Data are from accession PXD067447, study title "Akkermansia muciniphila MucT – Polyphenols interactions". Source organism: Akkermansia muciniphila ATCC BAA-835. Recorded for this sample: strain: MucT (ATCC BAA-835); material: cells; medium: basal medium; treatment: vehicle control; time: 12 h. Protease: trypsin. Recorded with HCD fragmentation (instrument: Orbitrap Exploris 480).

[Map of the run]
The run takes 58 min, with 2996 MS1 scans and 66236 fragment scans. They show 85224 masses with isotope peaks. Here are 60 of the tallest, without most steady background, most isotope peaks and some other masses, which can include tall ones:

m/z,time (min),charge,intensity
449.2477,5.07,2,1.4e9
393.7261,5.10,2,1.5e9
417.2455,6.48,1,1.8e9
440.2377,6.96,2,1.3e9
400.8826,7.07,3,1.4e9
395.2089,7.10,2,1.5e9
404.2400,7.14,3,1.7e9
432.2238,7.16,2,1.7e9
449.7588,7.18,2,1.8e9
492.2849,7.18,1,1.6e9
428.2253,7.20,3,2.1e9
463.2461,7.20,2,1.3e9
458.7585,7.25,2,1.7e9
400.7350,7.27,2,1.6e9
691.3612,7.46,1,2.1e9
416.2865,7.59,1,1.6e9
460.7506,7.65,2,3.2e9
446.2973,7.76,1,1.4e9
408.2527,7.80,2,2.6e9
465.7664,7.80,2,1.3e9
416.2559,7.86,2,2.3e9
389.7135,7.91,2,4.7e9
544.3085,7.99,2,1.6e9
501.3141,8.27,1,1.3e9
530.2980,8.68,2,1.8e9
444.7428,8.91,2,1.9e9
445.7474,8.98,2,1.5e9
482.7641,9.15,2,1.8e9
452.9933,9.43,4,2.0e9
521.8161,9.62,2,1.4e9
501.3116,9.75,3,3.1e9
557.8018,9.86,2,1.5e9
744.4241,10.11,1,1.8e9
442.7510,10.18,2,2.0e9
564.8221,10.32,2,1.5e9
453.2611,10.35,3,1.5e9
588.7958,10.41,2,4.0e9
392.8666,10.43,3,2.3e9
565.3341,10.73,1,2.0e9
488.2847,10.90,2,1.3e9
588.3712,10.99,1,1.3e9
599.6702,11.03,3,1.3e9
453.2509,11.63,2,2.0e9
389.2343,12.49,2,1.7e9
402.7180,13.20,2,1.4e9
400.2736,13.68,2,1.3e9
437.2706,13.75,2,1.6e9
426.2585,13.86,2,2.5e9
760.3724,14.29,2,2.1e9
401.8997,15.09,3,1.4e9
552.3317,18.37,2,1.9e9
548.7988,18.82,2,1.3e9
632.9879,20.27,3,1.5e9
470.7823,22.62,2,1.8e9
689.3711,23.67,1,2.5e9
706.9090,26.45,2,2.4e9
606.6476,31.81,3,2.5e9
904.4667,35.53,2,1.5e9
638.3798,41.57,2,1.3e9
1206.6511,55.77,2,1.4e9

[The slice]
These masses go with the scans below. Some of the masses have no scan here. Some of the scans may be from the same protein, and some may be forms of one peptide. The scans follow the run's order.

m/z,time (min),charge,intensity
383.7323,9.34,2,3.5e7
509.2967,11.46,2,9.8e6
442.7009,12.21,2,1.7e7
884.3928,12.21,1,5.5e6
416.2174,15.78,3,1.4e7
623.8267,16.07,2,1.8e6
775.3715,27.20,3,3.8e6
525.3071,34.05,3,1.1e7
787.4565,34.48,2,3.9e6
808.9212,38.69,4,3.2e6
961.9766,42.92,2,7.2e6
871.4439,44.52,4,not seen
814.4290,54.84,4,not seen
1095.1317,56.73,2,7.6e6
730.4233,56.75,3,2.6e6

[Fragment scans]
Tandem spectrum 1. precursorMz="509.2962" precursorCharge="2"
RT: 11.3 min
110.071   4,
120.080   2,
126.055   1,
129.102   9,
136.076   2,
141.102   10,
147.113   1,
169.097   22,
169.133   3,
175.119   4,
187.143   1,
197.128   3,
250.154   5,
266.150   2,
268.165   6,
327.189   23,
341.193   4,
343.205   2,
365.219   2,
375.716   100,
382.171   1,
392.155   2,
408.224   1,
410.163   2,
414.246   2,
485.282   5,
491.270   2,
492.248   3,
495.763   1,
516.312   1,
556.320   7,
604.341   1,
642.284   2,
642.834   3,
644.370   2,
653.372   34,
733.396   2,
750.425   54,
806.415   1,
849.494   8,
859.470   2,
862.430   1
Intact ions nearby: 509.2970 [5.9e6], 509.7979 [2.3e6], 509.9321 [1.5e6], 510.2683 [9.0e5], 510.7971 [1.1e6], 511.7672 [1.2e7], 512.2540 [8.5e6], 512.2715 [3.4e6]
Plausible peptides: {"APVPPAAAPAR": "very strong"}
Protein: Uncharacterized protein (Amuc_1828, B2UN35)
Fragment matches: {"141.102": "a(2)", "169.097": "b(2)", "169.133": "int PV-28", "175.119": "y(1)", "197.128": "int PV", "250.154": "b(3)-18", "266.150": "int PPA", "268.165": "b(3)", "327.189": "y(7)^2", "343.205": "y(3)", "365.219": "b(4)", "375.716": "y(8)^2", "408.224": "int PPAAA", "414.246": "y(4)", "485.282": "y(5)", "556.320": "y(6)", "604.341": "b(7)", "653.372": "y(7)", "733.396": "y(8)-17", "750.425": "y(8)", "849.494": "y(9)"}

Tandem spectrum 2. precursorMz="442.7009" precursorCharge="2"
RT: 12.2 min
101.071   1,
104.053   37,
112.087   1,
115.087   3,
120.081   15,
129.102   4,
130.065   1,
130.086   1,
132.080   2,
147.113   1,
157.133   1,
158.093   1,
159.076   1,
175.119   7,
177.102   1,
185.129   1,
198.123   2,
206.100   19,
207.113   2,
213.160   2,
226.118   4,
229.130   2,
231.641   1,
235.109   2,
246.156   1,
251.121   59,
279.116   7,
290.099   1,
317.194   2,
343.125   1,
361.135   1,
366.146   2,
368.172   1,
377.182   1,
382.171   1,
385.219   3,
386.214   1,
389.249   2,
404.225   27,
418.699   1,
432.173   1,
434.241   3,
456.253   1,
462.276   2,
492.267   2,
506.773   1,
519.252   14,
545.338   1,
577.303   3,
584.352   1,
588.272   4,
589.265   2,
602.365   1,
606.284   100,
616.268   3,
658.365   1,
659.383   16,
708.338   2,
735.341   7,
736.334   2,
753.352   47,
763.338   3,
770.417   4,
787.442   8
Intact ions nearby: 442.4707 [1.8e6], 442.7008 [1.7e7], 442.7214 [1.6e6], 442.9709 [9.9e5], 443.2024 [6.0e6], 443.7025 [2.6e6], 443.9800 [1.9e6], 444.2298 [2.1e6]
Plausible peptides: {"MFSDSAAR": "very strong"}
Protein: Uncharacterized protein (Amuc_1828, B2UN35)
Fragment matches: {"104.053": "imm(M)", "112.087": "imm(R-17)", "120.081": "imm(F)", "158.093": "y(1)-17", "159.076": "int SA", "175.119": "y(1)", "207.113": "int FS-28", "229.130": "y(2)-17", "235.109": "int FS", "246.156": "y(2)", "251.121": "a(2)", "279.116": "b(2)", "290.099": "int SDS", "317.194": "y(3)", "361.135": "int SDSA", "366.146": "b(3)", "368.172": "y(7)-18^2", "377.182": "y(7)^2", "386.214": "y(4)-18", "404.225": "y(4)", "519.252": "y(5)", "588.272": "y(6)-18", "606.284": "y(6)", "735.341": "y(7)-18", "753.352": "y(7)"}

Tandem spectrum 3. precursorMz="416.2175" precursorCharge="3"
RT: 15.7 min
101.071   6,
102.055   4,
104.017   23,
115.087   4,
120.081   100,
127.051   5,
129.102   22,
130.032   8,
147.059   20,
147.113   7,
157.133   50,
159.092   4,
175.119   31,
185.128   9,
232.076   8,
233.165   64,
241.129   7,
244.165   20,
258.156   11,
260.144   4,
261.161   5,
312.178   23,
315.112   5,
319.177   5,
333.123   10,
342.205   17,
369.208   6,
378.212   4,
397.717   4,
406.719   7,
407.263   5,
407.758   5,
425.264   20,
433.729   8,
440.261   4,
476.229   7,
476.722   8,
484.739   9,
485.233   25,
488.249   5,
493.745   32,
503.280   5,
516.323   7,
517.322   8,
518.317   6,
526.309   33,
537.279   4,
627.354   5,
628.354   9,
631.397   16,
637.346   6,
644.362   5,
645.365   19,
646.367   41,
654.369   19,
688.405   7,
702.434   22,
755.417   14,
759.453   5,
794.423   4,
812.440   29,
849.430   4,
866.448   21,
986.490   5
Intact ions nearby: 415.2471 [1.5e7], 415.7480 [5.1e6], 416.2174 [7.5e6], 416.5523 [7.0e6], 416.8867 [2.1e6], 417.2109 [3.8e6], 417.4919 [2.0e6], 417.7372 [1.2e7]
Plausible peptides: {"ATVHGAIEFSSK": "strong"}
Protein: Uncharacterized protein (Amuc_1828, B2UN35)
Fragment matches: {"102.055": "imm(E)", "120.081": "imm(F)", "129.102": "y(1)-18", "147.113": "y(1)", "244.165": "a(3)", "488.249": "y(9)^2", "537.279": "b(6)"}

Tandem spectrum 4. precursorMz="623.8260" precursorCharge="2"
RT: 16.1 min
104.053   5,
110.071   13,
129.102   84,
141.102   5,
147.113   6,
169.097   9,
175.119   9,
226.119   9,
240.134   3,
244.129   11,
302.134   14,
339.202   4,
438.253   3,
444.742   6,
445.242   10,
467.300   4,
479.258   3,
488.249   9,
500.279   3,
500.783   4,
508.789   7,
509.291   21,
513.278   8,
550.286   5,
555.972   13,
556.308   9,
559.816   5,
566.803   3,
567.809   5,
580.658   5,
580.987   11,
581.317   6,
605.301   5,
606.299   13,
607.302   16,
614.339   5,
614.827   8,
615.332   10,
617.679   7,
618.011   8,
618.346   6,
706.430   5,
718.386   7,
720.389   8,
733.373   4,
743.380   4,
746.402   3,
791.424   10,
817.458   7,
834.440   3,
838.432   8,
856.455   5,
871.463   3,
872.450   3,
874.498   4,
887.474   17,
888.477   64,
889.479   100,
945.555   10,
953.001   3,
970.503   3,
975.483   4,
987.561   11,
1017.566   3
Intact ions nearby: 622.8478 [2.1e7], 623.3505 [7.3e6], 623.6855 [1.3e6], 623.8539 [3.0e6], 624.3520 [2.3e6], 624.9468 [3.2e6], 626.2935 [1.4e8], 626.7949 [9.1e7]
Plausible peptides: {"ATVHGAIEFSSK": "strong"}
Protein: Uncharacterized protein (Amuc_1828, B2UN35)
Fragment matches: {"110.071": "imm(H)", "129.102": "y(1)-18", "147.113": "y(1)", "488.249": "y(9)^2", "614.827": "precursor-18^2", "615.332": "precursor-18^2 13C", "838.432": "y(8)", "975.483": "y(9)"}

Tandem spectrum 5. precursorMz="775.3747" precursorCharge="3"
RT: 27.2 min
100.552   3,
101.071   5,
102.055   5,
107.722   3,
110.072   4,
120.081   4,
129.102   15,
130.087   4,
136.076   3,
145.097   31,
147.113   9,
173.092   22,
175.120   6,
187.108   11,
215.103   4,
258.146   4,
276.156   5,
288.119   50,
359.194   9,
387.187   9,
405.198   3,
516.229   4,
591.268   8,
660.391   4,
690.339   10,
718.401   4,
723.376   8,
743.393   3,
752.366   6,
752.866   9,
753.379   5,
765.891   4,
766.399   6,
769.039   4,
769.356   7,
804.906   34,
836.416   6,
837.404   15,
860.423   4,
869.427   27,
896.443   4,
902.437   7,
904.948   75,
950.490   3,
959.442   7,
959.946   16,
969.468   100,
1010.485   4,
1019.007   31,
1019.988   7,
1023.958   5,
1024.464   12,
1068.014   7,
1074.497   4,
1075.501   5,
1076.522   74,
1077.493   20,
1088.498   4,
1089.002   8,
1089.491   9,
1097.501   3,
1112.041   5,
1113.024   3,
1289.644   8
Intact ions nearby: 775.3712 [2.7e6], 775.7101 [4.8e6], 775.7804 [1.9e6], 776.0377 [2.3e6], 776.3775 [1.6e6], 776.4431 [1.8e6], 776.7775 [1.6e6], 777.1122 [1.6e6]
Plausible peptides: {"TADVEAEYRPNQLFVQNC[+71.0371]R": "moderate"}
Protein: Uncharacterized protein (Amuc_1828, B2UN35), if the peptide is right
Fragment matches: {"101.071": "imm(Q)", "102.055": "imm(E)", "120.081": "imm(F)", "136.076": "imm(Y)", "145.097": "a(2)", "173.092": "b(2)", "175.120": "y(1)", "187.108": "int DV-28", "215.103": "int DV", "288.119": "b(3)", "359.194": "a(4)", "387.187": "b(4)", "516.229": "b(5)", "591.268": "y(4)", "690.339": "y(5)", "723.376": "y(11)^2", "804.906": "y(12)^2", "837.404": "y(6)", "860.423": "y(13)-18^2", "869.427": "y(13)^2", "896.443": "y(14)-17^2", "904.948": "y(14)^2", "950.490": "y(7)", "969.468": "y(15)^2", "1010.485": "y(16)-17^2", "1019.007": "y(16)^2", "1068.014": "y(17)-17^2", "1075.501": "b(18)^2", "1076.522": "y(17)^2", "1112.041": "y(18)^2", "1289.644": "y(10)"}

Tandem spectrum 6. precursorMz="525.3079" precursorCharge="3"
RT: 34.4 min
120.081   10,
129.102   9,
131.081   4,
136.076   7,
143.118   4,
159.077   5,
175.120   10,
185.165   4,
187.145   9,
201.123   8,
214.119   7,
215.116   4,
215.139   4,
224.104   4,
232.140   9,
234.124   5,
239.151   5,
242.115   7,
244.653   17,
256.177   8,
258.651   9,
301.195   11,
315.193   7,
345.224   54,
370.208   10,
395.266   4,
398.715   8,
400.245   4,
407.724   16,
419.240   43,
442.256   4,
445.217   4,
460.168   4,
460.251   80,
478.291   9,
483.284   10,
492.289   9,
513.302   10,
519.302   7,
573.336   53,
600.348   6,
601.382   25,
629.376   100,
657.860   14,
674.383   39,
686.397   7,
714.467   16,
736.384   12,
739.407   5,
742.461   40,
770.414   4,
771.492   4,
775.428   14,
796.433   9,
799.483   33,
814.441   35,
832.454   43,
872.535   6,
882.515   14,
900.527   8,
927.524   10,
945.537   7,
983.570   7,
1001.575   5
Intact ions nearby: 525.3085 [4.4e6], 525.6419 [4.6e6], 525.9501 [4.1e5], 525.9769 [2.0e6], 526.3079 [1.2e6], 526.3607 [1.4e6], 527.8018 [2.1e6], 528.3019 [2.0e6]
Plausible peptides: {"VRYPLLGTTLDLGR": "very strong"}
Protein: Uncharacterized protein (Amuc_1828, B2UN35)
Fragment matches: {"120.081": "b(2)-17^2", "131.081": "int GT-28", "136.076": "imm(Y)", "159.077": "int GT", "175.120": "y(1)", "187.145": "int TL-28", "215.116": "y(2)-17", "215.139": "int TL", "232.140": "y(2)", "239.151": "b(2)-17", "256.177": "b(2)", "258.651": "b(4)^2", "315.193": "b(5)^2", "345.224": "y(3)", "400.245": "b(7)^2", "407.724": "y(8)-18^2", "419.240": "b(3)", "442.256": "b(8)-17^2", "460.251": "y(4)", "492.289": "b(9)-18^2", "519.302": "precursor-18^3", "573.336": "y(5)", "601.382": "a(5)", "629.376": "b(5)", "674.383": "y(6)", "714.467": "a(6)", "742.461": "b(6)", "771.492": "a(7)", "775.428": "y(7)", "799.483": "b(7)", "814.441": "y(8)-18", "832.454": "y(8)", "872.535": "a(8)", "882.515": "b(8)-18", "900.527": "b(8)", "927.524": "y(9)-18", "945.537": "y(9)", "983.570": "b(9)-18", "1001.575": "b(9)"}

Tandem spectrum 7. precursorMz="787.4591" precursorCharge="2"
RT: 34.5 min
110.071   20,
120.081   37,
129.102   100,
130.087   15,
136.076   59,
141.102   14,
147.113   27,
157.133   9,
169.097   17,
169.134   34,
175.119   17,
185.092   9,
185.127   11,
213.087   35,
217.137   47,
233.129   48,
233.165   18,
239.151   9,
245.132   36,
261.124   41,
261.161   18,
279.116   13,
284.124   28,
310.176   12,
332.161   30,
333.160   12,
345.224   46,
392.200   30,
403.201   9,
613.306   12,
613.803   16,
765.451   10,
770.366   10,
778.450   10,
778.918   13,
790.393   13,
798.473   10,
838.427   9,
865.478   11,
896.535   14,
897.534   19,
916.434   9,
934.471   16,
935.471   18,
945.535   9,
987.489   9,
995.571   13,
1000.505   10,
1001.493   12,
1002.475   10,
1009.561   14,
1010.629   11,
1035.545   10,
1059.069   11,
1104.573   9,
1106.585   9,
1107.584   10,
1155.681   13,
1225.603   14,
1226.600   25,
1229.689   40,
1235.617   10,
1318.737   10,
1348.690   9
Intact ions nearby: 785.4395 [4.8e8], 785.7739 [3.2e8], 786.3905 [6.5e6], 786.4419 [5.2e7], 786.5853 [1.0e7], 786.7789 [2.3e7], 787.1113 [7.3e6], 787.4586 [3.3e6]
Same neutral mass as scan 6, at another charge and at about the same time. Recurring here: scan 6's y(1), y(3) and y(9).
Plausible peptides: {"VRYPLLGTTLDLGR": "strong"}
Protein: Uncharacterized protein (Amuc_1828, B2UN35)
Fragment matches: {"136.076": "imm(Y)", "175.119": "y(1)", "239.151": "b(2)-17", "345.224": "y(3)", "778.450": "precursor-18^2", "945.535": "y(9)", "1155.681": "y(11)", "1229.689": "b(11)", "1318.737": "y(12)"}

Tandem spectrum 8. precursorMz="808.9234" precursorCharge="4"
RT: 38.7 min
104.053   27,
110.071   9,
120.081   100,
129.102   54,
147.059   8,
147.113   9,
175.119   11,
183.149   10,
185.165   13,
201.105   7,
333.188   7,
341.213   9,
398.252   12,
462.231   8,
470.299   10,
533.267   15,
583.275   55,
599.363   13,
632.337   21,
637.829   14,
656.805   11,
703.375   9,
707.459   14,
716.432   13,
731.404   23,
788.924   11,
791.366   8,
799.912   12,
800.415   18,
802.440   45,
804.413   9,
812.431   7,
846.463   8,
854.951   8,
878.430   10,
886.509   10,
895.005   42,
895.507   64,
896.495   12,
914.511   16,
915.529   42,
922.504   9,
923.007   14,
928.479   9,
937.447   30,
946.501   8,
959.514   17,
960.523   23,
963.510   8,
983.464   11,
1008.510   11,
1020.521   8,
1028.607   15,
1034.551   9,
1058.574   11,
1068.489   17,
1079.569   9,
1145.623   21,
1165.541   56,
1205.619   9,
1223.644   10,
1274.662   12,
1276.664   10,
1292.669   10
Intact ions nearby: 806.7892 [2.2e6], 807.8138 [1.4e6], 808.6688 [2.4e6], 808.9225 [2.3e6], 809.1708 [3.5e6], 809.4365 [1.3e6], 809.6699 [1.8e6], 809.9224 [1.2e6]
Plausible peptides: {"VLKEFVFTRPVTLSGGGMFPMGDDMKLMK selected as M+1": "strong"}
Protein: Uncharacterized protein (Amuc_1828, B2UN35)
Fragment matches: {"104.053": "imm(M)", "120.081": "imm(F)", "129.102": "y(1)-18", "147.113": "y(1)", "185.165": "a(2)", "470.299": "b(4)", "583.275": "y(10)^2", "656.805": "y(11)^2", "716.432": "b(6)", "804.413": "precursor-17^4", "895.005": "b(17)^2", "895.507": "b(17)^2 13C", "937.447": "y(8)", "960.523": "b(18)^2", "1068.489": "y(9)", "1165.541": "y(10)"}

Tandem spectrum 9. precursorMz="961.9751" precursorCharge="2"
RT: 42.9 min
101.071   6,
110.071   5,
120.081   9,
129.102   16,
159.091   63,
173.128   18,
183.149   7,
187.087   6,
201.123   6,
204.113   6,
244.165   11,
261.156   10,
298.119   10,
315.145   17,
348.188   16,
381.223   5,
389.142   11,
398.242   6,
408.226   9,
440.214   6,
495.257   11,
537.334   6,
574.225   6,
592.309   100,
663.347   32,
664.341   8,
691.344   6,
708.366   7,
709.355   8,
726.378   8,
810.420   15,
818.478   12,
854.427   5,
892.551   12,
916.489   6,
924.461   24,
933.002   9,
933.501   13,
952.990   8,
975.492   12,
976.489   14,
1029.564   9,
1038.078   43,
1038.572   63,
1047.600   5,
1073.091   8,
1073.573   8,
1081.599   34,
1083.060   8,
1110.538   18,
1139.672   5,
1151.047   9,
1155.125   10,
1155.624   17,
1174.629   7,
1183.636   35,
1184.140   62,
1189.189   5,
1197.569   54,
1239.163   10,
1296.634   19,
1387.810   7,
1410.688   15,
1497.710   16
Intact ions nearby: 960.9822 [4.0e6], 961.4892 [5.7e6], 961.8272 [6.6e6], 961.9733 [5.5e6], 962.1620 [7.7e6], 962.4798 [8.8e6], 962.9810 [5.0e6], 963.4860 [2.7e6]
Plausible peptides: {"GTGPLSNVSWNFAPFSGGK": "very strong"}
Protein: Uncharacterized protein (Amuc_1828, B2UN35)
Fragment matches: {"120.081": "imm(F)", "129.102": "y(1)-18", "159.091": "imm(W)", "173.128": "int LS-28", "201.123": "int LS", "261.156": "y(3)", "348.188": "y(4)", "408.226": "b(5)-18", "495.257": "y(5)", "592.309": "y(6)", "663.347": "y(7)", "708.366": "b(8)-18", "709.355": "b(8)-17", "726.378": "b(8)", "810.420": "y(8)", "854.427": "y(16)^2", "924.461": "y(9)", "1110.538": "y(10)", "1197.569": "y(11)", "1296.634": "y(12)", "1410.688": "y(13)", "1497.710": "y(14)"}

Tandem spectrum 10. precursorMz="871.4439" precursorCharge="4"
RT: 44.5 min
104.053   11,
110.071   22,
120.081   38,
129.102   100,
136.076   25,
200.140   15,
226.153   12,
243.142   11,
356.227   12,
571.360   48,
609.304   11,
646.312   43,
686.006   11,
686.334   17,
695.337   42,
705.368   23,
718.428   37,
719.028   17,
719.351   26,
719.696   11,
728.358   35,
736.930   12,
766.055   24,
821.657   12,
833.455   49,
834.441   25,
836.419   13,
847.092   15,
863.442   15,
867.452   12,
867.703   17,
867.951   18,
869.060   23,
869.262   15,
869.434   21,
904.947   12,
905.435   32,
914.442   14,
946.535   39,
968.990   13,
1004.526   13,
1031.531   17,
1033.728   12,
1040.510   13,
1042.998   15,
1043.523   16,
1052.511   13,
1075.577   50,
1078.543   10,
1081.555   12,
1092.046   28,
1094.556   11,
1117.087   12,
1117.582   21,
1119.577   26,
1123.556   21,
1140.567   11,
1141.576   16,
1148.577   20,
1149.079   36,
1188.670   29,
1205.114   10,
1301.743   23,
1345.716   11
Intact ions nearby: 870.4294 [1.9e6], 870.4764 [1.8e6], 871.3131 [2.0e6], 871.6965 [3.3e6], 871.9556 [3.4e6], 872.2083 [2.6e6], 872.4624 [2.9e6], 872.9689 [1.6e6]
Plausible peptides: unidentified

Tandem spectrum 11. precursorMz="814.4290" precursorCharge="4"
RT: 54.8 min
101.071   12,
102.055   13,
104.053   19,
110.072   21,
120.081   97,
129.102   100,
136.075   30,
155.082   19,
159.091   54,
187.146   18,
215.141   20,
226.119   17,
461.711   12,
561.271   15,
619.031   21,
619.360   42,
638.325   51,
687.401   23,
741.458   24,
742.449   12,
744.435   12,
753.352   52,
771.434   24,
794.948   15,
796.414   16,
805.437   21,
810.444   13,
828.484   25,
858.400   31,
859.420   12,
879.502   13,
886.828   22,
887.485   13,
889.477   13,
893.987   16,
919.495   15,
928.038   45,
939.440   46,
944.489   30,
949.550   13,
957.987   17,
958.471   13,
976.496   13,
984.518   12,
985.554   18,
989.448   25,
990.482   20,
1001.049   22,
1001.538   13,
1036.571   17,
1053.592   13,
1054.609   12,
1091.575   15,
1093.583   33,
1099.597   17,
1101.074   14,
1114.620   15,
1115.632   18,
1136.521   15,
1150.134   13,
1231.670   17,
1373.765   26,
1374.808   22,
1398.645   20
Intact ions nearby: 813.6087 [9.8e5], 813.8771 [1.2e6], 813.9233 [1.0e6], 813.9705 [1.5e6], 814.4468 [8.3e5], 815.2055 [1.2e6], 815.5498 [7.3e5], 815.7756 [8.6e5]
Plausible peptides: {"TKGEVLISPQWVVVDKMMGTIWDGTFTGR selected as M+3": "strong"}
Protein: Uncharacterized protein (Amuc_1828, B2UN35)
Fragment matches: {"101.071": "imm(Q)", "102.055": "imm(E)", "104.053": "imm(M)", "120.081": "imm(F)", "159.091": "imm(W)", "461.711": "y(8)-17^2", "638.325": "y(6)", "741.458": "b(7)", "753.352": "y(7)", "828.484": "b(8)", "858.400": "y(15)^2", "939.440": "y(8)", "1036.571": "b(10)-17", "1053.592": "b(10)", "1091.575": "b(20)-18^2", "1136.521": "y(10)-17"}

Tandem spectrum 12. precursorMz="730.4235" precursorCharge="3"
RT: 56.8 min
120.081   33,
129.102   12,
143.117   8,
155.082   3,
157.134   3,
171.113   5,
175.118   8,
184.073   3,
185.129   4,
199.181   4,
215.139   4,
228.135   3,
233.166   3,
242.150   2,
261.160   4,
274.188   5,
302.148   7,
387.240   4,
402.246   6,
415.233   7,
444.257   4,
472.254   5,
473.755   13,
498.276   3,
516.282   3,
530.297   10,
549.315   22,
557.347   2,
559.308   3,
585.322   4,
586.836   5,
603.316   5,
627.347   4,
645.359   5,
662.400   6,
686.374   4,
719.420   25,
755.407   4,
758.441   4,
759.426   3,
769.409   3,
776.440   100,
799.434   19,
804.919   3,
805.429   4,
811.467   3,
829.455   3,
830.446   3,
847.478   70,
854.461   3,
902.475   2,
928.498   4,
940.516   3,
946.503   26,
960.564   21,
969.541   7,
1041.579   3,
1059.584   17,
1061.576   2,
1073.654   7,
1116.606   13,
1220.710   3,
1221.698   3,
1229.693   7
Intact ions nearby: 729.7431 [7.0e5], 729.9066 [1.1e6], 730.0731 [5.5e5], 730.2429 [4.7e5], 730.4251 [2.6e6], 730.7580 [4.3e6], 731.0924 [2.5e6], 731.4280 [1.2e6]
Plausible peptides: {"GLPGFITSPVFLLAGGLFQVR": "very strong"}
Protein: Uncharacterized protein (Amuc_1828, B2UN35)
Fragment matches: {"120.081": "imm(F)", "143.117": "a(2)", "155.082": "int PG", "157.134": "int LA-28", "171.113": "b(2)", "175.118": "y(1)", "185.129": "int LA", "215.139": "int IT", "228.135": "int QV", "233.166": "int FI-28", "242.150": "int LAG", "261.160": "int FI", "274.188": "y(2)", "302.148": "int PGF", "402.246": "y(3)", "415.233": "int LPGF", "444.257": "a(5)", "472.254": "b(5)", "516.282": "int PGFIT", "549.315": "y(4)", "603.316": "int PGFITS", "662.400": "y(5)", "719.420": "y(6)", "755.407": "b(8)-18", "776.440": "y(7)", "830.446": "y(8)-17", "847.478": "y(8)", "960.564": "y(9)", "969.541": "b(10)", "1073.654": "y(10)", "1116.606": "b(11)", "1220.710": "y(11)", "1229.693": "b(12)"}

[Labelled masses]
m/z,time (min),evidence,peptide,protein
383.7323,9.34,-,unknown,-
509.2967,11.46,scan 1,APVPPAAAPAR,Uncharacterized protein (B2UN35)
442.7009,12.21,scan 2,MFSDSAAR,Uncharacterized protein (B2UN35)
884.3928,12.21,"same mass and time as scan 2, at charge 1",MFSDSAAR,Uncharacterized protein (B2UN35)
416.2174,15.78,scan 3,ATVHGAIEFSSK,Uncharacterized protein (B2UN35)
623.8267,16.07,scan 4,ATVHGAIEFSSK,Uncharacterized protein (B2UN35)
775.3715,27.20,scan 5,TADVEAEYRPNQLFVQNC[+71.0371]R (uncertain),"Uncharacterized protein (B2UN35), if the peptide is right"
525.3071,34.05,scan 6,VRYPLLGTTLDLGR,Uncharacterized protein (B2UN35)
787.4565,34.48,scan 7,VRYPLLGTTLDLGR,Uncharacterized protein (B2UN35)
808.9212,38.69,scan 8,VLKEFVFTRPVTLSGGGMFPMGDDMKLMK selected as M+1,Uncharacterized protein (B2UN35)
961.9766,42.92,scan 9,GTGPLSNVSWNFAPFSGGK,Uncharacterized protein (B2UN35)
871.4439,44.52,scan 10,unknown,-
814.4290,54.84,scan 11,TKGEVLISPQWVVVDKMMGTIWDGTFTGR selected as M+3,Uncharacterized protein (B2UN35)
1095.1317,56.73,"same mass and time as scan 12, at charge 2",GLPGFITSPVFLLAGGLFQVR,Uncharacterized protein (B2UN35)
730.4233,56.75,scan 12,GLPGFITSPVFLLAGGLFQVR,Uncharacterized protein (B2UN35)

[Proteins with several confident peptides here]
- Scans 1, 2, 3, 4, 6, 7, 8, 9, 11 and 12: 8 peptides of Uncharacterized protein (Amuc_1828, B2UN35). These scans cover residues 765-801, 813-855, 891-902 and 1001-1051 of its 1053 residues. Scan 5 may belong here too.